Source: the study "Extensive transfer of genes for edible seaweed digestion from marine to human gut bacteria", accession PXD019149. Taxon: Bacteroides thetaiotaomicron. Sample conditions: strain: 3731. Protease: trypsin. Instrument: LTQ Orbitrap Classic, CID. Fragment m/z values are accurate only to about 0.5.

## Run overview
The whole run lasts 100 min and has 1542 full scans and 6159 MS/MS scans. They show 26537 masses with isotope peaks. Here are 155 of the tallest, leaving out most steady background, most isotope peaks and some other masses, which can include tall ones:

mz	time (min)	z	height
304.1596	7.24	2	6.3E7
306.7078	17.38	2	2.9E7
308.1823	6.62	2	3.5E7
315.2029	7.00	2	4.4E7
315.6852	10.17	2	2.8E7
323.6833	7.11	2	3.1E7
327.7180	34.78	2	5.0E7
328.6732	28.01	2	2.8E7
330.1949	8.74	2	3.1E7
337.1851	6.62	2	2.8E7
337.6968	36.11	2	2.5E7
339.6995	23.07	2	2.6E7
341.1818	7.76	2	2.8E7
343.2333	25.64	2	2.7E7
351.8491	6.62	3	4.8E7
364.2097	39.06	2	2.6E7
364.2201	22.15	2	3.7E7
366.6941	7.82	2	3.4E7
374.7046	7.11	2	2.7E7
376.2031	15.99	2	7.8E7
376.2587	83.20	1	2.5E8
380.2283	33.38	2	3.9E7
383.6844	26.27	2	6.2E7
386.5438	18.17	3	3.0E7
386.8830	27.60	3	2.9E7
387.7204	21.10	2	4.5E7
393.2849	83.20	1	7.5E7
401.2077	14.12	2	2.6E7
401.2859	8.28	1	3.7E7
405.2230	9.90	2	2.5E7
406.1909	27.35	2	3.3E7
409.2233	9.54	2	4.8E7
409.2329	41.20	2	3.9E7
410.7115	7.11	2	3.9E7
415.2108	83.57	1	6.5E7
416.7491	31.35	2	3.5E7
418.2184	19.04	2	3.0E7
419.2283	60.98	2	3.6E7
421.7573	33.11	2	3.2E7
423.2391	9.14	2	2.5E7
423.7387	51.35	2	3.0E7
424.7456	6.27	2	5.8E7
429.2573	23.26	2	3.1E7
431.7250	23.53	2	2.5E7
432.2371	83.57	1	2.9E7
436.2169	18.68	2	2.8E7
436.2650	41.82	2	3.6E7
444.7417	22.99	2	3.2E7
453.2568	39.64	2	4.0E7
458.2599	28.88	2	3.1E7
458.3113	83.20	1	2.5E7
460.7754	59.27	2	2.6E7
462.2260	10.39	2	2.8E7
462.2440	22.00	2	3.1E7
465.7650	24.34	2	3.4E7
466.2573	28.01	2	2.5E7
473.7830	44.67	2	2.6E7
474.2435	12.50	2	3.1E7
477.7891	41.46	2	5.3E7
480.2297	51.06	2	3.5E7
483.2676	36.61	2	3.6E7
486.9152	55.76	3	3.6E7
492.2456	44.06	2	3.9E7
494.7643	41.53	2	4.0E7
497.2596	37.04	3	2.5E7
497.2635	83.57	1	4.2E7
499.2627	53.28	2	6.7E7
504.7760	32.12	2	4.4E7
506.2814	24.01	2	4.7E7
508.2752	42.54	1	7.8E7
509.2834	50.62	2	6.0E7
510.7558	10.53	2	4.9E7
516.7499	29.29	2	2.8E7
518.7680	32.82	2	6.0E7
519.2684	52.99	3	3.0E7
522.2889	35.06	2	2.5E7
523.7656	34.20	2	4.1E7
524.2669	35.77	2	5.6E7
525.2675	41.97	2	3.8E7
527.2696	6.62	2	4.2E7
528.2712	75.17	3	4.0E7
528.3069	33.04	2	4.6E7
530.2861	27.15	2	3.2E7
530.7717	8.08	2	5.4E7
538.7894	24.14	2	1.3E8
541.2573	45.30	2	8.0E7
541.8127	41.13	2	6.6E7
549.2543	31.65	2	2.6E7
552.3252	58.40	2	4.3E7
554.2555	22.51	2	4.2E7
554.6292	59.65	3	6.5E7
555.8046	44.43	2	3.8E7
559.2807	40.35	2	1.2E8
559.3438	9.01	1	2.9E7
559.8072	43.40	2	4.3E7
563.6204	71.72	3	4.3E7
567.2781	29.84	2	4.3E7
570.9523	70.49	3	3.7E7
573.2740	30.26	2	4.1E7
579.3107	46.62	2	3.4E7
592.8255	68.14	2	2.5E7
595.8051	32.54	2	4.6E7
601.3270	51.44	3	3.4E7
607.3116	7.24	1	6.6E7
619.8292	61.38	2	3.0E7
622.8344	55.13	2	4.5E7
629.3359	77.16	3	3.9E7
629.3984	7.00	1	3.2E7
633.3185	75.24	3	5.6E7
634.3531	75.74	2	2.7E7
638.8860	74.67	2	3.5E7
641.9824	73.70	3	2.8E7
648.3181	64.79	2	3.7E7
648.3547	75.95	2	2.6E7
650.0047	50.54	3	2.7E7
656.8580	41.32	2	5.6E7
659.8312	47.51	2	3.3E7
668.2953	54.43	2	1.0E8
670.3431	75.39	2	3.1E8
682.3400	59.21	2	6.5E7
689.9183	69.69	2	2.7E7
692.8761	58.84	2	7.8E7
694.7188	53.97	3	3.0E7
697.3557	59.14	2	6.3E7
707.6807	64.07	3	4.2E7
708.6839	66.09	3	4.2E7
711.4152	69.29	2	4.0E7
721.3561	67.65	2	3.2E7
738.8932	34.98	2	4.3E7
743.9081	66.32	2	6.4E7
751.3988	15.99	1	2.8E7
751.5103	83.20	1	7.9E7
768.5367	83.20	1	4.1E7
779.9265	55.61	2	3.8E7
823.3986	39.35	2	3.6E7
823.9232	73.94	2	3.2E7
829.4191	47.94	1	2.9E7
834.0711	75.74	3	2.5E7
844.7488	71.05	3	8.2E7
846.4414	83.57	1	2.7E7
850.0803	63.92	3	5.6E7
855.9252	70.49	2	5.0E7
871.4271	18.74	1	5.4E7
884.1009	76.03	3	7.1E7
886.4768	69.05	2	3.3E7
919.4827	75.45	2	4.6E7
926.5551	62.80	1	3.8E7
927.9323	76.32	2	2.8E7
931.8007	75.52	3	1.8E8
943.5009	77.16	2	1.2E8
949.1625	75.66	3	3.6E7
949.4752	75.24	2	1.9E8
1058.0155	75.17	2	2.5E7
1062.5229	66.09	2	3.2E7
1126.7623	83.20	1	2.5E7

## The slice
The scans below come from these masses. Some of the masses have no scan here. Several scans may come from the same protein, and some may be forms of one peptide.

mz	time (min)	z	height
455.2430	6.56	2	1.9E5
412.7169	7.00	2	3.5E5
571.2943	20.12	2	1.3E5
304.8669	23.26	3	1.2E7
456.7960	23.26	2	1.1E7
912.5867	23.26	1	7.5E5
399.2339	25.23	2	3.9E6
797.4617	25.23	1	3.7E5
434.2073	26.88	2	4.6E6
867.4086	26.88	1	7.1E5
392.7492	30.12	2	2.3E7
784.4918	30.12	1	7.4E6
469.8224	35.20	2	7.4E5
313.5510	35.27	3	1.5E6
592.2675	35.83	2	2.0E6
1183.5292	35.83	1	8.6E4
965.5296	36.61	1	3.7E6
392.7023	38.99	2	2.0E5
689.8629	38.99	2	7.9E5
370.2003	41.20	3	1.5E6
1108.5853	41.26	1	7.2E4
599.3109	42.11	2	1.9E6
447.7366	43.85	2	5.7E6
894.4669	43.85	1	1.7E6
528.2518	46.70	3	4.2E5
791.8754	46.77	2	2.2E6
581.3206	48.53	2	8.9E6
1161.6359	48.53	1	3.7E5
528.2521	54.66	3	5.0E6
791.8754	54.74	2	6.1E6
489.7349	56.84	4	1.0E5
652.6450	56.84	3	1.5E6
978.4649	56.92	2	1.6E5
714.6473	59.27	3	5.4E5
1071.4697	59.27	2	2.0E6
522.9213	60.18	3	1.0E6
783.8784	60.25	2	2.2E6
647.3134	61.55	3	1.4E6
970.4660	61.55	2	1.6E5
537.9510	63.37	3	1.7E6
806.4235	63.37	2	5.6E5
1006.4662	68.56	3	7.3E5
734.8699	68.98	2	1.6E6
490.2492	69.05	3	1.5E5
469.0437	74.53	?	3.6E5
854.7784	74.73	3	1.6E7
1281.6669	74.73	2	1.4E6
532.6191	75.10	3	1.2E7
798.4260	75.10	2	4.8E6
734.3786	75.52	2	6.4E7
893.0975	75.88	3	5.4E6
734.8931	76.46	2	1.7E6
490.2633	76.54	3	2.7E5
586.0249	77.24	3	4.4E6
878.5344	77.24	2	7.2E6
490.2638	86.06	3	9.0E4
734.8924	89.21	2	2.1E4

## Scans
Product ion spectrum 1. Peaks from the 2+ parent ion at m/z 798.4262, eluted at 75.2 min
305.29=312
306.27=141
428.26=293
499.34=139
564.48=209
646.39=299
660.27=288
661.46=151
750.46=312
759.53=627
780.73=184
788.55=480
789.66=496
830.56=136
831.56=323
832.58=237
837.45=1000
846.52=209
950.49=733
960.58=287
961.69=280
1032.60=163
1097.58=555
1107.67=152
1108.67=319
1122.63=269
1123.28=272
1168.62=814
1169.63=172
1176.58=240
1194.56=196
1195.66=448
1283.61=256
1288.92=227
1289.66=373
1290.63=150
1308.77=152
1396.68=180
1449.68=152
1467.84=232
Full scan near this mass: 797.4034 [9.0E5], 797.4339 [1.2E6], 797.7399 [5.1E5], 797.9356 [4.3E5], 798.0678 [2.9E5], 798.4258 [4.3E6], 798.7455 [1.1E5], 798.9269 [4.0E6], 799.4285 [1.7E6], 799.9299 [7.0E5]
Ranking:
1) KALDAFISSVTNAMK (firm)
Fragment ions: 428.26 -> b4, 499.34 -> b5, 564.48 -> y5, 646.39 -> b6, 750.46 -> y7, 759.53 -> b7, 789.66 -> parent-H2O²⁺, 837.45 -> y8, 846.52 -> b8, 950.49 -> y9, 1032.60 -> b10, 1097.58 -> y10, 1168.62 -> y11, 1169.63 -> y11+i, 1283.61 -> y12, 1396.68 -> y13, 1449.68 -> b14, 1467.84 -> y14

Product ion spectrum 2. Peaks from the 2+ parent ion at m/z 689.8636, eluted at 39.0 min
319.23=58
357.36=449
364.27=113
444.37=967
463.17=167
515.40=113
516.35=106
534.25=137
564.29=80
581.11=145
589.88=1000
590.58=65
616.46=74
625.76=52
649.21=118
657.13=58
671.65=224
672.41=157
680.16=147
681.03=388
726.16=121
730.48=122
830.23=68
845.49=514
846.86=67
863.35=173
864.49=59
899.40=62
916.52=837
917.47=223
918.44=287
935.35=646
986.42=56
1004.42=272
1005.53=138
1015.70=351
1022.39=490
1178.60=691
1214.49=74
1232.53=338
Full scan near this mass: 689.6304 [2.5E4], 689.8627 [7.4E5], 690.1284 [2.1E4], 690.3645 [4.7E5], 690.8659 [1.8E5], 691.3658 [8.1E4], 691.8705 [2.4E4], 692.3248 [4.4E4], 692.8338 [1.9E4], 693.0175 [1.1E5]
Ranking:
1) TVYVADNTASPLK (firm)
Fragment ions: 357.36 -> y3, 364.27 -> b3, 444.37 -> y4, 463.17 -> b4, 515.40 -> y5, 534.25 -> b5, 589.88 -> y11²⁺, 616.46 -> y6, 649.21 -> b6, 681.03 -> parent-H2O²⁺, 730.48 -> y7, 845.49 -> y8, 899.40 -> y9-NH3, 916.52 -> y9, 918.44 -> b9-NH3, 935.35 -> b9, 1004.42 -> b10-H2O, 1015.70 -> y10, 1022.39 -> b10, 1178.60 -> y11, 1214.49 -> b12-H2O, 1232.53 -> b12

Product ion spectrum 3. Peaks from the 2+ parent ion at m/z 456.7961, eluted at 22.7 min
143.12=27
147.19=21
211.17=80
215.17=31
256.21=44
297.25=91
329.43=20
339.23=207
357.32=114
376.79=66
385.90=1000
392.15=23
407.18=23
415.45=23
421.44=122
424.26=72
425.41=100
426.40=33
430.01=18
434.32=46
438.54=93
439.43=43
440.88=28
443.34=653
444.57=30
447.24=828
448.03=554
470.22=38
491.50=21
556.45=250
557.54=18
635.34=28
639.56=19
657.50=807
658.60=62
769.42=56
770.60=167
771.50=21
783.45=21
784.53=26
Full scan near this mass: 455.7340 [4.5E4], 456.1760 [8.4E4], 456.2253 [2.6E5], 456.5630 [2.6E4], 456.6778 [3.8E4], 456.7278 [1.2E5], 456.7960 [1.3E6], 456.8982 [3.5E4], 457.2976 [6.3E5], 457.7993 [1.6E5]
Ranking:
1) AAITIPAKK (firm)
Fragment ions: 143.12 -> b2, 147.19 -> y1, 256.21 -> b3, 339.23 -> b4-H2O, 357.32 -> b4, 385.90 -> y7²⁺, 421.44 -> y8²⁺, 443.34 -> y4, 470.22 -> b5, 556.45 -> y5, 557.54 -> y5+i, 639.56 -> y6-H2O, 657.50 -> y6, 658.60 -> y6+i, 770.60 -> y7, 771.50 -> y7+i

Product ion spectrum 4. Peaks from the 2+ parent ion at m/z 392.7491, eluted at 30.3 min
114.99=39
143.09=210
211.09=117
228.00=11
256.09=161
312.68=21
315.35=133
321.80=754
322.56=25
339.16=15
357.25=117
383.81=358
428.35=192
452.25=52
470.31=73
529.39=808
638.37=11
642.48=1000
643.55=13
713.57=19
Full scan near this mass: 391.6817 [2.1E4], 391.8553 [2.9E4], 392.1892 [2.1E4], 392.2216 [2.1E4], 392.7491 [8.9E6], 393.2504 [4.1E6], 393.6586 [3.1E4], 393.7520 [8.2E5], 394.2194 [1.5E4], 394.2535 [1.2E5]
Against scan 3, the neutral mass is about 128.09 Da lighter. Shared peaks include scan 3's b2, b3, b4 and b5. Shifted by that mass, divided by the ion's charge: that scan's y4 to 315.35 (y3 here), y5 to 428.35 (y4 here), y6 to 529.39 (y5 here), y7 to 642.48 (y6 here), y7²⁺ to 321.80 (y6²⁺ here).
Ranking:
1) AAITIPAK (firm)
Fragment ions: 114.99 -> a2, 143.09 -> b2, 256.09 -> b3, 312.68 -> y6-H2O²⁺, 315.35 -> y3, 321.80 -> y6²⁺, 339.16 -> b4-H2O, 357.25 -> b4, 383.81 -> parent-H2O²⁺, 428.35 -> y4, 452.25 -> b5-H2O, 470.31 -> b5, 529.39 -> y5, 638.37 -> b7, 642.48 -> y6, 643.55 -> y6+i

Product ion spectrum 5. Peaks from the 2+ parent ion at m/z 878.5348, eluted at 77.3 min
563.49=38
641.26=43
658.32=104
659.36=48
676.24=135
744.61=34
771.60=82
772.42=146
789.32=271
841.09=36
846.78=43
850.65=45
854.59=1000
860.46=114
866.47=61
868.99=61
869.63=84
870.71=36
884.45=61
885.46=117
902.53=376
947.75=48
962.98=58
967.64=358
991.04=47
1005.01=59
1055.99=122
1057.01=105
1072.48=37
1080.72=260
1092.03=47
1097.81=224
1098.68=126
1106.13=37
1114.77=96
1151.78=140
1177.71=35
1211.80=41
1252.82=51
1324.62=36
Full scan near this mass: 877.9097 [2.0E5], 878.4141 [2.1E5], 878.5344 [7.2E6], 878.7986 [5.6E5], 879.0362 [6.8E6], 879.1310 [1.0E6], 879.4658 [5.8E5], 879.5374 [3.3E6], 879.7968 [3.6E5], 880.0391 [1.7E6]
Ranking:
1) LINYTALIPVLIDAVK (firm)
Fragment ions: 658.32 -> b6-H2O or y6, 676.24 -> b6, 771.60 -> b7-H2O, 772.42 -> b7-NH3, 789.32 -> b7, 854.59 -> y8, 869.63 -> parent-H2O²⁺, 884.45 -> b8-H2O, 885.46 -> b8-NH3, 902.53 -> b8, 967.64 -> y9, 1080.72 -> y10, 1098.68 -> b10, 1151.78 -> y11, 1211.80 -> b11, 1252.82 -> y12

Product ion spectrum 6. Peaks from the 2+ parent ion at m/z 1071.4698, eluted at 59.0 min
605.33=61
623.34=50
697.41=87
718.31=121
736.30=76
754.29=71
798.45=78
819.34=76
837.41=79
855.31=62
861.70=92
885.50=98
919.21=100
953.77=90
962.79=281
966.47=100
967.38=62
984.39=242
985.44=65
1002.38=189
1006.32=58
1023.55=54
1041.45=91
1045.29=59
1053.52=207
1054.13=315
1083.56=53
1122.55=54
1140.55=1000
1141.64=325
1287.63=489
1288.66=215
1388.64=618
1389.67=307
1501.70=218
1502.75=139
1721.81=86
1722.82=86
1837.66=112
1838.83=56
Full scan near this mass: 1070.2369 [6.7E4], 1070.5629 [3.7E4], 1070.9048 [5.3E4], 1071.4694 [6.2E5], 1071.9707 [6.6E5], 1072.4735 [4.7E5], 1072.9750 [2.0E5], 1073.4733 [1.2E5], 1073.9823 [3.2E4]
Ranking:
1) MSSN[+0.9840]GYLTFGPTSTYNDGTK (good)
Fragment ions: 623.34 -> b6-H2O, 697.41 -> y6, 736.30 -> b7-H2O, 754.29 -> b7, 798.45 -> y7, 837.41 -> b8-H2O, 855.31 -> b8, 861.70 -> y16²⁺, 885.50 -> y8, 919.21 -> y17²⁺, 962.79 -> y18²⁺, 984.39 -> b9-H2O, 1002.38 -> b9, 1041.45 -> b10-H2O, 1083.56 -> y10, 1122.55 -> y11-H2O, 1140.55 -> y11, 1141.64 -> y11+i, 1287.63 -> y12, 1288.66 -> y12+i, 1388.64 -> y13, 1389.67 -> y13+i, 1501.70 -> y14, 1502.75 -> y14+i, 1721.81 -> y16, 1837.66 -> b17, 1838.83 -> b17+i

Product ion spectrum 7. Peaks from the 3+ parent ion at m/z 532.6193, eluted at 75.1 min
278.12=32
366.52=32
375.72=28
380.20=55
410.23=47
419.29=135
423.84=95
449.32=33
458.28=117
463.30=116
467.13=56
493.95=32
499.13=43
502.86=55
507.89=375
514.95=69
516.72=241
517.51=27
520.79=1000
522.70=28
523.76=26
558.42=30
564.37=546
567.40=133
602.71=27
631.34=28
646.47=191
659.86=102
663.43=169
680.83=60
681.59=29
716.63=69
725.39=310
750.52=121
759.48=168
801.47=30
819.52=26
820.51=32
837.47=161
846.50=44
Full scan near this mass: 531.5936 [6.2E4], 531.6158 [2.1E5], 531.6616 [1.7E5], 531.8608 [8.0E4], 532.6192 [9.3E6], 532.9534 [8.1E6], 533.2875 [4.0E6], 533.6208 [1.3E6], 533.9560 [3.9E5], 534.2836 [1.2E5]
Same neutral mass as scan 1, at another charge and at about the same time. The peaks in common include scan 1's b6, b7, b8, y5, y7 and y8.
Ranking:
1) KALDAFISSVTNAMK (firm)
Fragment ions: 278.12 -> y2, 375.72 -> y7²⁺, 380.20 -> b7²⁺, 419.29 -> y8²⁺, 423.84 -> b8²⁺, 458.28 -> b9-H2O²⁺, 463.30 -> y4, 507.89 -> b10-H2O²⁺, 516.72 -> b10²⁺, 564.37 -> y5, 567.40 -> b11²⁺, 646.47 -> b6, 659.86 -> b13²⁺, 663.43 -> y6, 725.39 -> b14²⁺, 750.52 -> y7, 759.48 -> b7, 837.47 -> y8, 846.50 -> b8

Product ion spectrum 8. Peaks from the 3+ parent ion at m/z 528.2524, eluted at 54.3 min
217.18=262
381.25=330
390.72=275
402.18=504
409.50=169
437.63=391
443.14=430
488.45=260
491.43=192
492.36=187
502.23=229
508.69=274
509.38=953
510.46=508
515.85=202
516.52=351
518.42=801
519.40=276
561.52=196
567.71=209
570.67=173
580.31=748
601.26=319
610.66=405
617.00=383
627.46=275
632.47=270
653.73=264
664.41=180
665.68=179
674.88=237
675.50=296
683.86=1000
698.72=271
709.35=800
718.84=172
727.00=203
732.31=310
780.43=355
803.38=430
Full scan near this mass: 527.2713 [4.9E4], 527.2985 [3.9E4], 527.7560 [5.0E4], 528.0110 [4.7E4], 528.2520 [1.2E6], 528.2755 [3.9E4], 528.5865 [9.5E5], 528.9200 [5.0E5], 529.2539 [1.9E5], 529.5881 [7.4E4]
Ranking:
1) SELISAMAAEAQM[+15.9949]SK (firm)
Fragment ions: 217.18 -> b2 or y2-NH3, 381.25 -> y3, 390.72 -> y7²⁺, 402.18 -> b8²⁺, 437.63 -> b9²⁺, 443.14 -> b4, 502.23 -> b10²⁺ or a5, 509.38 -> y4, 570.67 -> y11²⁺, 580.31 -> y5, 601.26 -> b6, 627.46 -> y12²⁺, 683.86 -> y13²⁺, 709.35 -> y6, 718.84 -> b14²⁺, 732.31 -> b7, 780.43 -> y7, 803.38 -> b8

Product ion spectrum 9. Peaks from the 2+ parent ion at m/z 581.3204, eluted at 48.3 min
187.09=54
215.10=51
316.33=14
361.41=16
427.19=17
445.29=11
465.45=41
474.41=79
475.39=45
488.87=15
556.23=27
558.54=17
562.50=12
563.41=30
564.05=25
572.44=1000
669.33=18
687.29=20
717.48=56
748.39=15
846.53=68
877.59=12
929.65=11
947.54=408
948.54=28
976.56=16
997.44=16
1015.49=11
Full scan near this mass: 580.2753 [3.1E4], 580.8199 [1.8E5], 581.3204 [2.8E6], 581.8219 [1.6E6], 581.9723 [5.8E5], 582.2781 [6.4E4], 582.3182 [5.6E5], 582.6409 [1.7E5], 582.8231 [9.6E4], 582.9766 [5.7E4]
Ranking:
1) TLTEEINTLK (firm)
Fragment ions: 187.09 -> a2, 215.10 -> b2, 465.45 -> y8-H2O²⁺, 474.41 -> y8²⁺, 556.23 -> b5-H2O, 572.44 -> parent-H2O²⁺, 717.48 -> y6, 846.53 -> y7, 947.54 -> y8, 948.54 -> y8+i

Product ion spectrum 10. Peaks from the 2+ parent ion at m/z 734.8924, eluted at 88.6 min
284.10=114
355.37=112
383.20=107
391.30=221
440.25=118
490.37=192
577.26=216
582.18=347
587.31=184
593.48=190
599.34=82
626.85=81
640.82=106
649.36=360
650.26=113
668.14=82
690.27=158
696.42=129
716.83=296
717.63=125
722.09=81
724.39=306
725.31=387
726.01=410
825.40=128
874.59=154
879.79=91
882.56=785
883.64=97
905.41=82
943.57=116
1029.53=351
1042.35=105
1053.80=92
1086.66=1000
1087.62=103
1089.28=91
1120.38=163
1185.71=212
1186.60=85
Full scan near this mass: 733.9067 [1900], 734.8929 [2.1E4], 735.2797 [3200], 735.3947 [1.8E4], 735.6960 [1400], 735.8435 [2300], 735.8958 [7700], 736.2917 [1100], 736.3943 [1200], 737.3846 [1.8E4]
Ranking:
1) VALVGFGTFSVSER (firm)
Fragment ions: 284.10 -> b3, 355.37 -> a4, 383.20 -> b4, 391.30 -> y3, 440.25 -> b5, 490.37 -> y4, 577.26 -> y5, 587.31 -> b6, 593.48 -> y11²⁺, 724.39 -> y6, 726.01 -> parent-H2O²⁺, 825.40 -> y7, 874.59 -> b9-H2O, 882.56 -> y8, 883.64 -> y8+i, 1029.53 -> y9, 1086.66 -> y10, 1087.62 -> y10+i, 1185.71 -> y11, 1186.60 -> y11+i

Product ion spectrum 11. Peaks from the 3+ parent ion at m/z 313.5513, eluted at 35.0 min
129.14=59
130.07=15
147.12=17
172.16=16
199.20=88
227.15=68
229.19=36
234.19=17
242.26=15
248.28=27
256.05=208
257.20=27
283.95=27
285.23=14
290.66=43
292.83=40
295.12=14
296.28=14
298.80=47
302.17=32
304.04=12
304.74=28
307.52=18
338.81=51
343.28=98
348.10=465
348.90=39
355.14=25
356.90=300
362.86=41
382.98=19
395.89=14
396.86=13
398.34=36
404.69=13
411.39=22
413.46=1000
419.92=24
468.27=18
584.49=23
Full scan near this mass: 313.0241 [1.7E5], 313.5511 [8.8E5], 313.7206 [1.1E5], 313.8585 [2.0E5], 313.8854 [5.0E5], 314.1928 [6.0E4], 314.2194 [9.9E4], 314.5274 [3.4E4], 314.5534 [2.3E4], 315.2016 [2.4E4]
Ranking:
1) LLQLKPVK (firm)
Fragment ions: 129.14 -> y1-H2O, 199.20 -> a2, 227.15 -> b2, 229.19 -> y2-NH3, 292.83 -> y5²⁺, 298.80 -> b5²⁺, 343.28 -> y3, 355.14 -> b3, 356.90 -> y6²⁺, 413.46 -> y7²⁺, 584.49 -> y5

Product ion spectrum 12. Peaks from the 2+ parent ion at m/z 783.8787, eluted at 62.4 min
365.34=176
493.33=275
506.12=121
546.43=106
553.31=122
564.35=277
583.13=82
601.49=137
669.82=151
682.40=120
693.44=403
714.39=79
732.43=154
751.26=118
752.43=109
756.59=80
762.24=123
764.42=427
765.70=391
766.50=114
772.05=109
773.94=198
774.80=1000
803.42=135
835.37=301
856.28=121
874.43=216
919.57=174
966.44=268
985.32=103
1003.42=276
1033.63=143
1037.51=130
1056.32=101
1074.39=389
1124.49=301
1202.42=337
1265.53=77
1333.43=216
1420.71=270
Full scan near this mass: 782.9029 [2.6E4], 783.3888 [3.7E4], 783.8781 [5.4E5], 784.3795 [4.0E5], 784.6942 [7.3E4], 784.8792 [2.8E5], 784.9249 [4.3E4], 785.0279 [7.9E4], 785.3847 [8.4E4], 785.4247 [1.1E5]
Compared with scan 8, the neutral mass is about 15.99 Da lighter. Recurring here: scan 8's b6, b7 and b8. Shifted by that mass: scan 8's y3 to 365.34, y4 to 493.33, y5 to 564.35, y6 to 693.44, y7 to 764.42.
Ranking:
1) SELISAMAAEAQMSK (firm)
Fragment ions: 365.34 -> y3, 493.33 -> y4, 564.35 -> y5, 601.49 -> b6, 693.44 -> y6, 714.39 -> b7-H2O, 732.43 -> b7, 764.42 -> y7, 774.80 -> parent-H2O²⁺, 803.42 -> b8, 835.37 -> y8, 874.43 -> b9, 966.44 -> y9, 1003.42 -> b10, 1037.51 -> y10, 1074.39 -> b11, 1124.49 -> y11, 1202.42 -> b12, 1420.71 -> b14

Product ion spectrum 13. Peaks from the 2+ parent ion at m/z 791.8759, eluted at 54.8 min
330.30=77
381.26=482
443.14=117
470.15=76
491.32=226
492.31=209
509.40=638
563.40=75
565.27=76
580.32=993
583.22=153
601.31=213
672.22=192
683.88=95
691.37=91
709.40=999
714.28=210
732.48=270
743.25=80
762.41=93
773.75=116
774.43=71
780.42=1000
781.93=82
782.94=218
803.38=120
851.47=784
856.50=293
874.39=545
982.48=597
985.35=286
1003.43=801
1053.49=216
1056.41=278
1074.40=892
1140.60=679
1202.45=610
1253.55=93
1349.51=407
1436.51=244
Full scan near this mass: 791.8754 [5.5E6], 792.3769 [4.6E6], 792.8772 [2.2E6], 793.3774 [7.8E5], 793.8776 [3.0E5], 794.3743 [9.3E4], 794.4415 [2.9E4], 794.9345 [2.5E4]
Same neutral mass as scan 8, in a different charge state. Recurring here: that scan's b7, b8, y3, y4, y5, y6, y7 and y13²⁺.
Ranking:
1) SELISAMAAEAQM[+15.9949]SK (firm)
Fragment ions: 330.30 -> b3, 381.26 -> y3, 443.14 -> b4, 491.32 -> y4-H2O, 509.40 -> y4, 563.40 -> y5-NH3, 580.32 -> y5, 583.22 -> b6-H2O, 601.31 -> b6, 683.88 -> y13²⁺, 691.37 -> y6-H2O, 709.40 -> y6, 714.28 -> b7-H2O, 732.48 -> b7, 762.41 -> y7-H2O, 780.42 -> y7, 782.94 -> parent-H2O²⁺, 803.38 -> b8, 851.47 -> y8, 856.50 -> b9-H2O, 874.39 -> b9, 982.48 -> y9, 985.35 -> b10-H2O, 1003.43 -> b10, 1053.49 -> y10, 1056.41 -> b11-H2O, 1074.40 -> b11, 1140.60 -> y11, 1202.45 -> b12, 1253.55 -> y12, 1349.51 -> b13, 1436.51 -> b14

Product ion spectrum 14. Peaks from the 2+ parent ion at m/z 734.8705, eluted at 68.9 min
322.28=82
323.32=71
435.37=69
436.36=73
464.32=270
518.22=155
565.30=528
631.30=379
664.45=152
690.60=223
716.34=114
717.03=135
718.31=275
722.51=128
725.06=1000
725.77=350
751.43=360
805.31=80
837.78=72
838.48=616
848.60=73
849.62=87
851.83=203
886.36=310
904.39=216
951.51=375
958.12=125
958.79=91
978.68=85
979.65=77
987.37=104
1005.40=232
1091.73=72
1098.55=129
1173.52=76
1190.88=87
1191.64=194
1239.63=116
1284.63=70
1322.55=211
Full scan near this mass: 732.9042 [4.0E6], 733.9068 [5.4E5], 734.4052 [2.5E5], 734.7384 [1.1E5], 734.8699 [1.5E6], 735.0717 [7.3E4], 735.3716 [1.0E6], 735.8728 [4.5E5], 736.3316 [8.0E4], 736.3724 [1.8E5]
Ranking:
1) ALDAFISSVTN[+0.9840]AMK (good)
Fragment ions: 464.32 -> y4, 518.22 -> b5, 565.30 -> y5, 631.30 -> b6, 664.45 -> y6, 718.31 -> b7, 725.77 -> parent-H2O²⁺, 751.43 -> y7, 805.31 -> b8, 838.48 -> y8, 886.36 -> b9-H2O, 904.39 -> b9, 951.51 -> y9, 987.37 -> b10-H2O, 1005.40 -> b10, 1098.55 -> y10, 1173.52 -> b12-H2O, 1191.64 -> b12, 1284.63 -> y12, 1322.55 -> b13

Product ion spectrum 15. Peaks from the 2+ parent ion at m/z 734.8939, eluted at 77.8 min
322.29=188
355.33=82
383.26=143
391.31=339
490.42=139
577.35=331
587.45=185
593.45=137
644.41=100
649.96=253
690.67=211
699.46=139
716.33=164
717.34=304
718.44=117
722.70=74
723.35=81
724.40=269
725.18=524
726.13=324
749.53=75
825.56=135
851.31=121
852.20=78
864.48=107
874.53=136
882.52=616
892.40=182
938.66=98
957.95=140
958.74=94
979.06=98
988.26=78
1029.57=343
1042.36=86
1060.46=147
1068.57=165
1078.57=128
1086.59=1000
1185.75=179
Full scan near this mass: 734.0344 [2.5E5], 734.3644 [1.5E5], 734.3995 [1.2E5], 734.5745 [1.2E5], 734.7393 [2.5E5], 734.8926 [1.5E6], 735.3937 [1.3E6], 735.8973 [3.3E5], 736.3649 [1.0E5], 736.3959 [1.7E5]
Same precursor as scan 10, but 11 min earlier. Shared peaks include scan 10's y5, y6, y7, y8, y9, y10, y11 and y11²⁺.
Ranking:
1) VALVGFGTFSVSER (firm)
Fragment ions: 355.33 -> a4, 383.26 -> b4, 391.31 -> y3, 490.42 -> y4, 577.35 -> y5, 587.45 -> b6, 593.45 -> y11²⁺, 644.41 -> b7, 649.96 -> y12²⁺, 724.40 -> y6, 825.56 -> y7, 864.48 -> y8-H2O, 874.53 -> b9-H2O, 882.52 -> y8, 1029.57 -> y9, 1068.57 -> y10-H2O, 1078.57 -> b11, 1086.59 -> y10, 1185.75 -> y11

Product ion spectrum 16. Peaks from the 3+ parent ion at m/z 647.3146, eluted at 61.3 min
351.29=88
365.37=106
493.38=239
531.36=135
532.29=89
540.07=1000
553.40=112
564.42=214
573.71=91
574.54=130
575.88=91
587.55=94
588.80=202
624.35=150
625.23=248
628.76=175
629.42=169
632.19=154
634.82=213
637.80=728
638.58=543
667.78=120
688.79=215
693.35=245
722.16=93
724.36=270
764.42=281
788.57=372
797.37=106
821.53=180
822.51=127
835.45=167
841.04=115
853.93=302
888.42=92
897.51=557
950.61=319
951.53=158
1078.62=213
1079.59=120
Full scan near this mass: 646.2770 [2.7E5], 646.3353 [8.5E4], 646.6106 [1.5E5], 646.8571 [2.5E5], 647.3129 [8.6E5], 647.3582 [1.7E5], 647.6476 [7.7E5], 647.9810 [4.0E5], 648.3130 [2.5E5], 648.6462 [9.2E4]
Relative to scan 12, the neutral mass is about 373.18 Da heavier. Shared peaks include that scan's y3, y4, y5, y6, y7 and y8.
Ranking:
1) MNKSELISAMAAEAQMSK (good)
Fragment ions: 365.37 -> y3, 493.38 -> y4, 553.40 -> b10²⁺, 564.42 -> y5, 588.80 -> b11²⁺, 624.35 -> b12²⁺, 688.79 -> b13²⁺, 693.35 -> y6, 724.36 -> b14²⁺, 764.42 -> y7, 788.57 -> b15²⁺, 835.45 -> y8, 853.93 -> b16²⁺, 888.42 -> b17-H2O²⁺, 897.51 -> b17²⁺

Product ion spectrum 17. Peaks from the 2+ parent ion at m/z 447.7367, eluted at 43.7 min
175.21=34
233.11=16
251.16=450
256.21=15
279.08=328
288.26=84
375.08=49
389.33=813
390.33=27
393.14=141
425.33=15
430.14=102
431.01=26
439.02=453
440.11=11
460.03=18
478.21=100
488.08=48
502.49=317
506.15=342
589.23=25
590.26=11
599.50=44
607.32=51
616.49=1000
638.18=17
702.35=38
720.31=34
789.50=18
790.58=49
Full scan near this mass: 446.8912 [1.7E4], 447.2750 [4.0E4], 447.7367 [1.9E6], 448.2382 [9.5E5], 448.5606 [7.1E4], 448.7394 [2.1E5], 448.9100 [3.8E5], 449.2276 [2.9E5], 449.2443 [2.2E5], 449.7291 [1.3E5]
Ranking:
1) DYNITLR (firm)
Fragment ions: 175.21 -> y1, 251.16 -> a2, 279.08 -> b2, 288.26 -> y2, 375.08 -> b3-H2O, 389.33 -> y3, 393.14 -> b3, 439.02 -> parent-H2O²⁺, 478.21 -> a4, 488.08 -> b4-H2O, 502.49 -> y4, 506.15 -> b4, 589.23 -> b5-H2O, 599.50 -> y5-NH3, 607.32 -> b5, 616.49 -> y5, 702.35 -> b6-H2O, 720.31 -> b6

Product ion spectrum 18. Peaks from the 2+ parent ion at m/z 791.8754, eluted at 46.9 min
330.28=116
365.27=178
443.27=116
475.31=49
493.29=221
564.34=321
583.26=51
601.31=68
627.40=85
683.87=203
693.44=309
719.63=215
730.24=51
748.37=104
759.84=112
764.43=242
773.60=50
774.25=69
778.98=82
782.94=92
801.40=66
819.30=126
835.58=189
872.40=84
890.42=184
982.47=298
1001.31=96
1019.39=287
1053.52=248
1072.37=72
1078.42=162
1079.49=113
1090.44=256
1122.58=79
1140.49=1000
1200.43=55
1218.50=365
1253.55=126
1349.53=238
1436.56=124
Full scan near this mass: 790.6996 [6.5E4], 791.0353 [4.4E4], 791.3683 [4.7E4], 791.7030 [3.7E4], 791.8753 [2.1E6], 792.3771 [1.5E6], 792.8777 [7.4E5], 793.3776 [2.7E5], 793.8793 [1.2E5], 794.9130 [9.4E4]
The same neutral mass as scan 8, in a different charge state, but 7 min earlier. A modification may sit on another residue here, which would move the fragments between the two sites. Shared peaks include scan 8's b4, b6, y12²⁺ and y13²⁺.
Ranking:
1) SELISAM[+15.9949]AAEAQMSK (firm)
Fragment ions: 330.28 -> b3, 365.27 -> y3, 443.27 -> b4, 475.31 -> y4-H2O, 493.29 -> y4, 564.34 -> y5, 583.26 -> b6-H2O, 601.31 -> b6, 627.40 -> y12²⁺, 683.87 -> y13²⁺, 693.44 -> y6, 730.24 -> b7-H2O, 748.37 -> b7, 764.43 -> y7, 782.94 -> parent-H2O²⁺, 801.40 -> b8-H2O, 819.30 -> b8, 835.58 -> y8, 872.40 -> b9-H2O, 890.42 -> b9, 982.47 -> y9, 1001.31 -> b10-H2O, 1019.39 -> b10, 1053.52 -> y10, 1072.37 -> b11-H2O, 1090.44 -> b11, 1122.58 -> y11-H2O, 1140.49 -> y11, 1200.43 -> b12-H2O, 1218.50 -> b12, 1253.55 -> y12, 1349.53 -> b13, 1436.56 -> b14

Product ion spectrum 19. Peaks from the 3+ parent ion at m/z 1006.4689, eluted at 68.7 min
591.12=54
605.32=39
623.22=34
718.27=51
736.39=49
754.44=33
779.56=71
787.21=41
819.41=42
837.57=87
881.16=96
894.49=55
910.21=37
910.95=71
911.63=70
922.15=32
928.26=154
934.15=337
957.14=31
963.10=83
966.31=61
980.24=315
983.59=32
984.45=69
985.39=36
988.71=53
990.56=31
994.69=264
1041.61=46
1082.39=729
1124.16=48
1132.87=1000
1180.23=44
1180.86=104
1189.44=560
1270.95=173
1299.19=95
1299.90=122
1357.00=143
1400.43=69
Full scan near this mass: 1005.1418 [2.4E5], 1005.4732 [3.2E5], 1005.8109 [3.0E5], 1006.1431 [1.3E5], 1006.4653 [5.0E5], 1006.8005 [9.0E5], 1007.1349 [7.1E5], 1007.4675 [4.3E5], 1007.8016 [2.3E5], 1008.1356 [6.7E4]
Relative to scan 6, this peptide measures about 875.46 Da heavier. The peaks in common include that scan's b7. Moved by the same mass, divided by the ion's charge: scan 6's y16²⁺ to 1299.19 (y23²⁺ here), y18²⁺ to 1400.43 (y25²⁺ here).
Ranking:
1) MSSN[+0.9840]GYLTFGPTSTYNDGTKDYNITLR (tentative)
2) MSSNGYLTFGPTSTYN[+0.9840]DGTKDYNITLR (speculative)
The site of the modification is ambiguous.
Fragment ions, taking the likeliest candidate: 591.12 -> y10²⁺, 623.22 -> b6-H2O, 736.39 -> b7-H2O, 754.44 -> b7, 779.56 -> y6, 837.57 -> y14²⁺ or b8-H2O, 881.16 -> y15²⁺, 894.49 -> y7, 928.26 -> y25-H2O³⁺ or y25-NH3³⁺, 934.15 -> y25³⁺, 963.10 -> y26³⁺, 980.24 -> y17²⁺, 984.45 -> b9-H2O, 1041.61 -> b10-H2O, 1082.39 -> y19²⁺, 1132.87 -> y20²⁺, 1180.23 -> y21-H2O²⁺, 1180.86 -> y10, 1189.44 -> y21²⁺, 1270.95 -> y22²⁺, 1299.19 -> y23²⁺, 1357.00 -> y24²⁺ or b25-H2O²⁺, 1400.43 -> y25²⁺

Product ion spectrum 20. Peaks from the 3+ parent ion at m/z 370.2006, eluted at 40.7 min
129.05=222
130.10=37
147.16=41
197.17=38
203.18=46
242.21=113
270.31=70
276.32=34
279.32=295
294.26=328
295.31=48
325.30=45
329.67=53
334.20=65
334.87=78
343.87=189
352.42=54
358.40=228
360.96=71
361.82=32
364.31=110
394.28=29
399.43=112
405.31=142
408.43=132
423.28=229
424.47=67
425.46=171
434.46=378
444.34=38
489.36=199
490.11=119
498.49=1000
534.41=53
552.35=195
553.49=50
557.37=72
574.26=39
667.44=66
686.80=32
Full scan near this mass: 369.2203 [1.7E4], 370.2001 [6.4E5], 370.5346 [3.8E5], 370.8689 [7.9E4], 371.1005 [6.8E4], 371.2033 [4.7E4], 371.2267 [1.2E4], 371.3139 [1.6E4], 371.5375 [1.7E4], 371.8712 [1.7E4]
Ranking:
1) LKLSDEEFK (firm)
Fragment ions: 147.16 -> y1, 242.21 -> b2, 276.32 -> y2-H2O, 279.32 -> b5²⁺, 294.26 -> y2, 334.20 -> y5²⁺, 343.87 -> b6²⁺, 364.31 -> parent-H2O³⁺, 399.43 -> b7-H2O²⁺, 405.31 -> y3-H2O, 408.43 -> b7²⁺, 423.28 -> y3, 424.47 -> y3+i, 425.46 -> y7-H2O²⁺, 434.46 -> y7²⁺, 489.36 -> y8-H2O²⁺, 498.49 -> y8²⁺, 552.35 -> y4, 553.49 -> y4+i, 557.37 -> b5, 667.44 -> y5

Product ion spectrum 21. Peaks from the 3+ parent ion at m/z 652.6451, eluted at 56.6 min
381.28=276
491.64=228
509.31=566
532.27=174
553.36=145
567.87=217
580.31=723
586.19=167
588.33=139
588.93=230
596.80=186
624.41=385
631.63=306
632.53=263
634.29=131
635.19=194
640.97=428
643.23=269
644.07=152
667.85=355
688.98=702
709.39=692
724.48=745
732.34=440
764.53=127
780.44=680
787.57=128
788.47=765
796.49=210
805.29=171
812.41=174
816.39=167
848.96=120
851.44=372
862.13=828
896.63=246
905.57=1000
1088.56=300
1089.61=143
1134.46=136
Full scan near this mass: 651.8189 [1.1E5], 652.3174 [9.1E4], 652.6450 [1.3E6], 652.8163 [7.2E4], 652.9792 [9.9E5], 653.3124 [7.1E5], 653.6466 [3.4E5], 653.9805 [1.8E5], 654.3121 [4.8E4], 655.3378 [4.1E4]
Against scan 16, this peptide measures about 15.99 Da heavier. Recurring here: scan 16's b10²⁺, b11²⁺, b12²⁺, b13²⁺, b14²⁺ and b15²⁺. Moved by the same mass, divided by the ion's charge: scan 16's b16²⁺ to 862.13, b17²⁺ to 905.57, y3 to 381.28, y4 to 509.31, y5 to 580.31.
Ranking:
1) MNKSELISAMAAEAQM[+15.9949]SK (firm)
Fragment ions: 381.28 -> y3, 491.64 -> y9²⁺, 509.31 -> y4, 553.36 -> b10²⁺, 580.31 -> y5, 588.93 -> b11²⁺, 624.41 -> b12²⁺, 688.98 -> b13²⁺, 709.39 -> y6, 724.48 -> b14²⁺, 780.44 -> y7, 788.47 -> b15²⁺, 816.39 -> b7, 851.44 -> y8, 862.13 -> b16²⁺, 896.63 -> b17-H2O²⁺, 905.57 -> b17²⁺, 1088.56 -> b10-NH3, 1089.61 -> b10-NH3+i

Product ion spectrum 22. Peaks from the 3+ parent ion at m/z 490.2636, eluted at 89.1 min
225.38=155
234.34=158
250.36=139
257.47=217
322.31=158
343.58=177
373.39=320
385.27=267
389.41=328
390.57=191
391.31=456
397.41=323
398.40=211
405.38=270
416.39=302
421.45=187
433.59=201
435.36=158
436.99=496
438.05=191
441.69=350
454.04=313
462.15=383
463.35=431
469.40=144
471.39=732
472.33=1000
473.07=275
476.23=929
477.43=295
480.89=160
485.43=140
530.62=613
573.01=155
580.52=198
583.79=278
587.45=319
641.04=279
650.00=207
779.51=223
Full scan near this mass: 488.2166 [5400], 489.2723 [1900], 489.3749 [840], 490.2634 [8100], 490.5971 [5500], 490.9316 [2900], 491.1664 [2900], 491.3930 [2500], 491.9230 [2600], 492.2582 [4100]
The same neutral mass as scan 15, at another charge, but 11 min later. The peaks in common include that scan's b6, y3 and y12²⁺.
Ranking:
1) VALVGFGTFSVSER (tentative)
Fragment ions: 373.39 -> b8²⁺, 391.31 -> y3, 441.69 -> y8²⁺, 583.79 -> b12²⁺, 587.45 -> b6, 650.00 -> y12²⁺

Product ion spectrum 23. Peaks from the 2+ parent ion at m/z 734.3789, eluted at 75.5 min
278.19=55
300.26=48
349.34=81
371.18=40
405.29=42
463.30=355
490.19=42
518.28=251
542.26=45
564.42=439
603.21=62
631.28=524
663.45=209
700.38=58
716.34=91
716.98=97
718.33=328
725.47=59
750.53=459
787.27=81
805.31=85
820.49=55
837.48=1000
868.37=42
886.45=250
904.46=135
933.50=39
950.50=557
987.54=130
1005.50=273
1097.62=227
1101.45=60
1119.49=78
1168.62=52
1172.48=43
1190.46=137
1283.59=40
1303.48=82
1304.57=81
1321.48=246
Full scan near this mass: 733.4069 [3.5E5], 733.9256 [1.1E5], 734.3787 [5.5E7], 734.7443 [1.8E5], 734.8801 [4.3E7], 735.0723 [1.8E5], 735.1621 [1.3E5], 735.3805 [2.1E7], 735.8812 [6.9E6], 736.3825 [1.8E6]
Against scan 14, the neutral mass is about 0.98 Da lighter. The peaks in common include scan 14's b5, b6, b7, b8, b9 and b10.
Ranking:
1) ALDAFISSVTNAMK (firm)
Fragment ions: 278.19 -> y2, 300.26 -> b3, 349.34 -> y3, 371.18 -> b4, 463.30 -> y4, 490.19 -> a5, 518.28 -> b5, 564.42 -> y5, 603.21 -> a6, 631.28 -> b6, 663.45 -> y6, 700.38 -> b7-H2O, 718.33 -> b7, 725.47 -> parent-H2O²⁺, 750.53 -> y7, 787.27 -> b8-H2O, 805.31 -> b8, 820.49 -> y8-NH3, 837.48 -> y8, 886.45 -> b9-H2O, 904.46 -> b9, 933.50 -> y9-NH3, 950.50 -> y9, 987.54 -> b10-H2O, 1005.50 -> b10, 1097.62 -> y10, 1101.45 -> b11-H2O, 1119.49 -> b11, 1168.62 -> y11, 1172.48 -> b12-H2O, 1190.46 -> b12, 1283.59 -> y12, 1303.48 -> b13-H2O, 1304.57 -> b13-H2O+i, 1321.48 -> b13

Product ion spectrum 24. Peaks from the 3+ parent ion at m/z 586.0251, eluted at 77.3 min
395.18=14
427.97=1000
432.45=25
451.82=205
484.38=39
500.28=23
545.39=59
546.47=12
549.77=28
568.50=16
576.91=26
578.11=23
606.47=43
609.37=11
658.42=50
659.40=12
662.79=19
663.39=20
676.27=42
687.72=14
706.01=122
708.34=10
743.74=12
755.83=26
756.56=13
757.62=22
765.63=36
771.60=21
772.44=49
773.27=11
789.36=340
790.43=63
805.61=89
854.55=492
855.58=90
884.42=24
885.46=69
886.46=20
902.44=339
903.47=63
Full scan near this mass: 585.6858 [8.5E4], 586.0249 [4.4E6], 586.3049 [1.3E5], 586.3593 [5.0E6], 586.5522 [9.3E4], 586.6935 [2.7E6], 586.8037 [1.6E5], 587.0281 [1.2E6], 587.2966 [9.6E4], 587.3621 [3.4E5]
The same neutral mass as scan 5, in a different charge state and at about the same time. The peaks in common include that scan's b6, b7, b8 and y8.
Ranking:
1) LINYTALIPVLIDAVK (firm)
Fragment ions: 427.97 -> y8²⁺, 432.45 -> y4, 451.82 -> b8²⁺, 484.38 -> y9²⁺, 500.28 -> b9²⁺, 545.39 -> y5, 546.47 -> y5+i, 606.47 -> b11²⁺, 676.27 -> b6, 757.62 -> y7, 765.63 -> y14²⁺, 772.44 -> b7-NH3, 773.27 -> b7-NH3+i, 789.36 -> b7, 790.43 -> b7+i, 805.61 -> b15²⁺, 854.55 -> y8, 855.58 -> y8+i, 902.44 -> b8, 903.47 -> b8+i

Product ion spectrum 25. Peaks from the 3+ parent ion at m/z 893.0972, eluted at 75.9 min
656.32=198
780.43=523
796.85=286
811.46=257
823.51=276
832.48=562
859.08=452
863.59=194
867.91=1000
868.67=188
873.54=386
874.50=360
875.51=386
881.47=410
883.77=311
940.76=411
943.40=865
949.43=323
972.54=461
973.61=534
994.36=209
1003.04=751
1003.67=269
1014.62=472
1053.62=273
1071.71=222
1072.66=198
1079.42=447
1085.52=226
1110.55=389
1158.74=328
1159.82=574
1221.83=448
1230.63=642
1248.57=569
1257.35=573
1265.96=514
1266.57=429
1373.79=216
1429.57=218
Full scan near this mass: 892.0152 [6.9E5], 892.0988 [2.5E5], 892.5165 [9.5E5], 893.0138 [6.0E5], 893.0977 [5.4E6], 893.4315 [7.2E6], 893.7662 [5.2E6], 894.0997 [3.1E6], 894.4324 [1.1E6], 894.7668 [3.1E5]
Ranking:
1) GSVDVNTPGIYNLVYAAYNEDGFAK (good)
Fragment ions: 656.32 -> b7-NH3, 780.43 -> y7, 796.85 -> b15²⁺, 823.51 -> b16-H2O²⁺, 832.48 -> b16²⁺, 859.08 -> b17-H2O²⁺, 867.91 -> b17²⁺, 940.76 -> b18-H2O²⁺ or b10, 943.40 -> y8, 949.43 -> b18²⁺, 994.36 -> y18-H2O²⁺ or y18-NH3²⁺, 1003.04 -> y18²⁺, 1014.62 -> y9, 1053.62 -> y19²⁺, 1085.52 -> y10, 1110.55 -> y20²⁺, 1221.83 -> b23-H2O²⁺, 1230.63 -> b23²⁺, 1248.57 -> y11, 1257.35 -> b24-H2O²⁺, 1265.96 -> b24²⁺, 1429.57 -> b14

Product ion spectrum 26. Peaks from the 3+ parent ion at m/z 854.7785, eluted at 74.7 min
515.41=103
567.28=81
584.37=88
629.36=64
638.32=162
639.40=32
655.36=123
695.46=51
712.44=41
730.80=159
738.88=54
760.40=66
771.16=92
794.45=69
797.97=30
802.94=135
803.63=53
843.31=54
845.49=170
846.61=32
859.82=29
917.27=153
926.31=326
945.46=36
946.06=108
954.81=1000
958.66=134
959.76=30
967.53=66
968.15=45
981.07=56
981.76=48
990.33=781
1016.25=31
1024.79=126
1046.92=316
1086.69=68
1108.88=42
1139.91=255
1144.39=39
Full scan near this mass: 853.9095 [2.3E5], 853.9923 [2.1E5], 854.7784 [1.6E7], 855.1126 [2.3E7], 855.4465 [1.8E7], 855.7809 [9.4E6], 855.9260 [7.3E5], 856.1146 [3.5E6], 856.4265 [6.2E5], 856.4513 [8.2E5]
Ranking:
1) GNIWLAGPNVGHFLQIDTNPAATR (firm)
Fragment ions: 515.41 -> y5, 567.28 -> b5-NH3, 584.37 -> b5, 629.36 -> y6, 638.32 -> b6-NH3, 639.40 -> b6-NH3+i, 655.36 -> b6, 695.46 -> b7-NH3, 738.88 -> b14²⁺, 771.16 -> y14²⁺, 802.94 -> b15²⁺, 845.49 -> y8, 846.61 -> y8+i, 859.82 -> b16²⁺, 917.27 -> b17²⁺ or y17-H2O²⁺, 926.31 -> y17²⁺, 954.81 -> y18²⁺, 958.66 -> y9, 959.76 -> y9+i, 967.53 -> b18²⁺, 990.33 -> y19²⁺, 1024.79 -> b19²⁺, 1046.92 -> y20²⁺, 1086.69 -> y10, 1108.88 -> b21²⁺, 1139.91 -> y21²⁺, 1144.39 -> b22²⁺

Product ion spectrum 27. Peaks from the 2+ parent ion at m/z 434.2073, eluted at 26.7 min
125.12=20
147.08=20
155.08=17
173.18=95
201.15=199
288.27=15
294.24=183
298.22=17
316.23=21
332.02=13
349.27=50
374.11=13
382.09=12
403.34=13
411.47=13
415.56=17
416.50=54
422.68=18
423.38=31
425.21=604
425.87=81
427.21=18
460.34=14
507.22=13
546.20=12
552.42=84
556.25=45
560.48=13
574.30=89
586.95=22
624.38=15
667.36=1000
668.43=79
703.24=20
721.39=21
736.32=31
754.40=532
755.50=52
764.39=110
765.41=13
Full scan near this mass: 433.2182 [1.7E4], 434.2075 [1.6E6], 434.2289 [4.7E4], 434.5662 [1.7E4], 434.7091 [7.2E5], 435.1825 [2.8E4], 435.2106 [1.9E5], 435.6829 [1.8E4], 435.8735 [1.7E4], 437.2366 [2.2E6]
Compared with scan 20, the neutral mass is about 241.18 Da lighter. Recurring here: scan 20's y1, y2, y3, y4 and y5. Moved by the same mass: scan 20's b5 to 316.23 (b3 here).
Ranking:
1) LSDEEFK (firm)
Fragment ions: 147.08 -> y1, 173.18 -> a2, 201.15 -> b2, 294.24 -> y2, 316.23 -> b3, 423.38 -> y3, 425.21 -> parent-H2O²⁺, 552.42 -> y4, 556.25 -> b5-H2O, 574.30 -> b5, 667.36 -> y5, 668.43 -> y5+i, 703.24 -> b6-H2O, 721.39 -> b6, 736.32 -> y6-H2O, 754.40 -> y6, 755.50 -> y6+i

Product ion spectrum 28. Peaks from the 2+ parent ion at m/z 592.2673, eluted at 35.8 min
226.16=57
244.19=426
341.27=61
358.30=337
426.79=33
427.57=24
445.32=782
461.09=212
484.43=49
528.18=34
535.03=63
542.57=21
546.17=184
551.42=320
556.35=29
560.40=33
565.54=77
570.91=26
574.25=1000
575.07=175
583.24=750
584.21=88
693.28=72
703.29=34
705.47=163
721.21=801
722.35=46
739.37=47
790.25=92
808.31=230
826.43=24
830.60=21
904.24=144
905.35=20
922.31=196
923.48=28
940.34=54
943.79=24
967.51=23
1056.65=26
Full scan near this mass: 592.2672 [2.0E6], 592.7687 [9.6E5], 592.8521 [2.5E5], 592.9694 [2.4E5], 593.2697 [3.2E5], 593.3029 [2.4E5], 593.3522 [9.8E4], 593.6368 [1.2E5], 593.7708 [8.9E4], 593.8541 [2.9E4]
Ranking:
1) ESDM[+15.9949]LFSNPK (firm)
Fragment ions: 226.16 -> y2-H2O, 244.19 -> y2, 341.27 -> y3-NH3, 358.30 -> y3, 426.79 -> y7²⁺, 445.32 -> y4, 461.09 -> b4-H2O, 484.43 -> y8²⁺, 574.25 -> b5-H2O, 575.07 -> b5-H2O+i, 583.24 -> parent-H2O²⁺, 705.47 -> y6, 739.37 -> b6, 808.31 -> b7-H2O, 826.43 -> b7, 922.31 -> b8-H2O, 940.34 -> b8, 967.51 -> y8

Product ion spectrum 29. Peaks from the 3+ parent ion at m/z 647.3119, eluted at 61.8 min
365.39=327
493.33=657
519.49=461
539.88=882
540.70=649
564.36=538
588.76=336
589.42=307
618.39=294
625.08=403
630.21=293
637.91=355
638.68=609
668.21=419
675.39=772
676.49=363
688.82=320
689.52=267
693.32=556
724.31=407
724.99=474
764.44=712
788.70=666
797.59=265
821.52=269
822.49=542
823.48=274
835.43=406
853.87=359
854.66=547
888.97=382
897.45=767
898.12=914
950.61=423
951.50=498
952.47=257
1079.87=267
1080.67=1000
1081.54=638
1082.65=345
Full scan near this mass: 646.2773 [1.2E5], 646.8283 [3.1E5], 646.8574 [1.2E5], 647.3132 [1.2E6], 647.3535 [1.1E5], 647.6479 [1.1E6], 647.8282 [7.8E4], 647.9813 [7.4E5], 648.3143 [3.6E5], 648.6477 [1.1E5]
Same precursor as scan 16. The peaks in common include scan 16's b16²⁺, b17²⁺, y3, y4, y5, y6, y7 and y8.
Ranking:
1) MNKSELISAMAAEAQMSK (firm)
Fragment ions: 365.39 -> y3, 493.33 -> y4, 519.49 -> y10²⁺, 564.36 -> y5, 588.76 -> b11²⁺, 688.82 -> b13²⁺, 693.32 -> y6, 724.31 -> b14²⁺, 764.44 -> y7, 788.70 -> b15²⁺, 835.43 -> y8, 853.87 -> b16²⁺, 897.45 -> b17²⁺

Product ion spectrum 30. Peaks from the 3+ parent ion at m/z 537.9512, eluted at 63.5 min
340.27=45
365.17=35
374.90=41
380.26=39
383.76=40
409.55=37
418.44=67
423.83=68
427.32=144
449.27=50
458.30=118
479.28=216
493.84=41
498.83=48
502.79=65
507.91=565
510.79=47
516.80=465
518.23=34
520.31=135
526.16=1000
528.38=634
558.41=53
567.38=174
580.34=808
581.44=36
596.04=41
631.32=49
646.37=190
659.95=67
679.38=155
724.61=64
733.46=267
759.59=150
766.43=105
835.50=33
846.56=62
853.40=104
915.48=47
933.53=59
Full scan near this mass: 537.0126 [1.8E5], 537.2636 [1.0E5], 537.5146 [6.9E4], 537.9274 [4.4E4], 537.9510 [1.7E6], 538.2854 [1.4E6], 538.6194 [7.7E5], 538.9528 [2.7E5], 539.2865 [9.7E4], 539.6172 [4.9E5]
Relative to scan 1, this peptide measures about 15.99 Da heavier. The peaks in common include that scan's b6, b7 and b8. Moved by the same mass: that scan's y5 to 580.34, y7 to 766.43, y8 to 853.40.
Ranking:
1) KALDAFISSVTNAM[+15.9949]K (firm)
Fragment ions: 340.27 -> y6²⁺, 365.17 -> y3, 380.26 -> b7²⁺, 383.76 -> y7²⁺, 423.83 -> b8²⁺, 427.32 -> y8²⁺, 458.30 -> b9-H2O²⁺, 479.28 -> y4, 507.91 -> b10-H2O²⁺, 516.80 -> b10²⁺, 567.38 -> b11²⁺, 580.34 -> y5, 581.44 -> y5+i, 646.37 -> b6, 659.95 -> b13²⁺, 679.38 -> y6, 733.46 -> b14²⁺ or y14-H2O²⁺, 759.59 -> b7, 766.43 -> y7, 846.56 -> b8, 853.40 -> y8, 933.53 -> b9

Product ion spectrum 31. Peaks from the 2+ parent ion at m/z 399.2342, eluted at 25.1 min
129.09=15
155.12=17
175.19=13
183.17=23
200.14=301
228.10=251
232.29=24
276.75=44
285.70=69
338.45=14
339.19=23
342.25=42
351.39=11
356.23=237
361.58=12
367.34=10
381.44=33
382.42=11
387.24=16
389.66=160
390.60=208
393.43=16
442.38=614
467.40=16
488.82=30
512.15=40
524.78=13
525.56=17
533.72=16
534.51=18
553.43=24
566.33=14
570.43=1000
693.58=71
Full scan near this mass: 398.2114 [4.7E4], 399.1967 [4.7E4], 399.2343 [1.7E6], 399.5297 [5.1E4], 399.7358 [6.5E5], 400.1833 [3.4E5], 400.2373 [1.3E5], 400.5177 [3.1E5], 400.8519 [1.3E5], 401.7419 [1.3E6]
Ranking:
1) NIQPLGR (firm)
Fragment ions: 175.19 -> y1, 200.14 -> a2, 228.10 -> b2, 232.29 -> y2, 285.70 -> y5²⁺, 339.19 -> b3-NH3, 342.25 -> y6²⁺, 356.23 -> b3, 390.60 -> parent-H2O²⁺, 442.38 -> y4, 553.43 -> y5-NH3, 570.43 -> y5

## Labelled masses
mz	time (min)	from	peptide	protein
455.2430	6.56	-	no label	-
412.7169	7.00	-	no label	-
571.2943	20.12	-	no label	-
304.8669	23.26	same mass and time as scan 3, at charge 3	AAITIPAKK	hupB
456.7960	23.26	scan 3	AAITIPAKK	hupB
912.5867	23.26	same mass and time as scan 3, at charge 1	AAITIPAKK	hupB
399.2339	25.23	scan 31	NIQPLGR	Tail fiber domain-containing protein (A0A1G1U954)
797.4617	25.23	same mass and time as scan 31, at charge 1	NIQPLGR	Tail fiber domain-containing protein (A0A1G1U954)
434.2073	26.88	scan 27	LSDEEFK	HIT family protein (A0A1H7VLV8)
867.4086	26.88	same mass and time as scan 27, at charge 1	LSDEEFK	HIT family protein (A0A1H7VLV8)
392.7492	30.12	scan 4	AAITIPAK	hupB
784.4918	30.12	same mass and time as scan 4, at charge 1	AAITIPAK	hupB
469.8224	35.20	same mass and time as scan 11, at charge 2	LLQLKPVK	Tail fiber domain-containing protein (A0A1G1U954)
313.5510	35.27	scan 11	LLQLKPVK	Tail fiber domain-containing protein (A0A1G1U954)
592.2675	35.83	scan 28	ESDM[+15.9949]LFSNPK	HIT family protein (A0A1H7VLV8)
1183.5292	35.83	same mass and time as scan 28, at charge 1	ESDM[+15.9949]LFSNPK	HIT family protein (A0A1H7VLV8)
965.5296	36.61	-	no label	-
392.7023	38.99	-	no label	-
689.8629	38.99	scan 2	TVYVADNTASPLK	DUF5012 domain-containing protein (A0A6I0PF74)
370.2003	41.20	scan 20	LKLSDEEFK	HIT family protein (A0A1H7VLV8)
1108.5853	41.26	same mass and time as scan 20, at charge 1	LKLSDEEFK	HIT family protein (A0A1H7VLV8)
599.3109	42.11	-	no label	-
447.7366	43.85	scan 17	DYNITLR	Tail fiber domain-containing protein (A0A1G1U954)
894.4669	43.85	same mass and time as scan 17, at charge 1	DYNITLR	Tail fiber domain-containing protein (A0A1G1U954)
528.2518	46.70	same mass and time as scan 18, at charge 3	SELISAM[+15.9949]AAEAQMSK	hupB
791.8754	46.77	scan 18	SELISAM[+15.9949]AAEAQMSK	hupB
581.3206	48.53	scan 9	TLTEEINTLK	Tail fiber domain-containing protein (A0A1G1U954)
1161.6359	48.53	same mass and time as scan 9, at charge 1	TLTEEINTLK	Tail fiber domain-containing protein (A0A1G1U954)
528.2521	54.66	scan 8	SELISAMAAEAQM[+15.9949]SK	hupB
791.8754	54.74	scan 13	SELISAMAAEAQM[+15.9949]SK	hupB
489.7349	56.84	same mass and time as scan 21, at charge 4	MNKSELISAMAAEAQM[+15.9949]SK	hupB
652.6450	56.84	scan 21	MNKSELISAMAAEAQM[+15.9949]SK	hupB
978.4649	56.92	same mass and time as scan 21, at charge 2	MNKSELISAMAAEAQM[+15.9949]SK	hupB
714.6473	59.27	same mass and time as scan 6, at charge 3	MSSN[+0.9840]GYLTFGPTSTYNDGTK	Tail fiber domain-containing protein (A0A1G1U954)
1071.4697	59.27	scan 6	MSSN[+0.9840]GYLTFGPTSTYNDGTK	Tail fiber domain-containing protein (A0A1G1U954)
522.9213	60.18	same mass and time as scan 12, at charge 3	SELISAMAAEAQMSK	hupB
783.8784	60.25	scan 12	SELISAMAAEAQMSK	hupB
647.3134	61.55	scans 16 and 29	MNKSELISAMAAEAQMSK	hupB
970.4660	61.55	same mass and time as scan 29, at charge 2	MNKSELISAMAAEAQMSK	hupB
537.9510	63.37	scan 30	KALDAFISSVTNAM[+15.9949]K	hupB
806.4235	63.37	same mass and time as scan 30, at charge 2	KALDAFISSVTNAM[+15.9949]K	hupB
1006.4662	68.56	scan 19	MSSN[+0.9840]GYLTFGPTSTYNDGTKDYNITLR (uncertain)	Tail fiber domain-containing protein (A0A1G1U954), if the peptide is right
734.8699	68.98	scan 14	ALDAFISSVTN[+0.9840]AMK	hupB
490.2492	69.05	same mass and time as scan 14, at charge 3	ALDAFISSVTN[+0.9840]AMK	hupB
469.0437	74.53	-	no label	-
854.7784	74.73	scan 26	GNIWLAGPNVGHFLQIDTNPAATR	Tail fiber domain-containing protein (A0A1G1U954)
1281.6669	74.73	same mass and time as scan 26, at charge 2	GNIWLAGPNVGHFLQIDTNPAATR	Tail fiber domain-containing protein (A0A1G1U954)
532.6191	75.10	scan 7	KALDAFISSVTNAMK	hupB
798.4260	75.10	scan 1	KALDAFISSVTNAMK	hupB
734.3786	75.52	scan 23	ALDAFISSVTNAMK	hupB
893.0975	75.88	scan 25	GSVDVNTPGIYNLVYAAYNEDGFAK	DUF5012 domain-containing protein (A0A6I0PF74)
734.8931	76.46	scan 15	VALVGFGTFSVSER	hupB
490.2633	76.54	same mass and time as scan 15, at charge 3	VALVGFGTFSVSER	hupB
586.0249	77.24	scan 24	LINYTALIPVLIDAVK	Tail fiber domain-containing protein (A0A1G1U954)
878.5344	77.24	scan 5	LINYTALIPVLIDAVK	Tail fiber domain-containing protein (A0A1G1U954)
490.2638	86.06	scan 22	VALVGFGTFSVSER (uncertain)	hupB, if the peptide is right
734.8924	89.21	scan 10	VALVGFGTFSVSER	hupB

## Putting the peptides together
- Scans 1, 3, 4, 7, 8, 10, 12, 13, 14, 15, 16, 18, 21, 23, 29 and 30: 7 peptides of DNA-binding protein HU-beta (hupB, A0A0P0EZV0). These scans cover residues 1-18, 23-37, 42-55 and 67-75 of its 90 residues. Scan 22 may belong here too.
- Scans 2 and 25: 2 peptides of DUF5012 domain-containing protein (GAO51_15410, A0A6I0PF74). These scans cover residues 73-97 and 102-114 of its 230 residues.
- Scans 5, 6, 9, 11, 17, 24, 26 and 31: 7 peptides of Tail fiber domain-containing protein (GAN91_03070, A0A1G1U954). These scans cover residues 28-78, 115-121, 129-136 and 181-206 of its 210 residues. Scan 19 may belong here too.
- Scans 20, 27 and 28: 3 peptides of HIT family protein (DW011_12845, A0A1H7VLV8). These scans cover residues 102-120 of its 130 residues.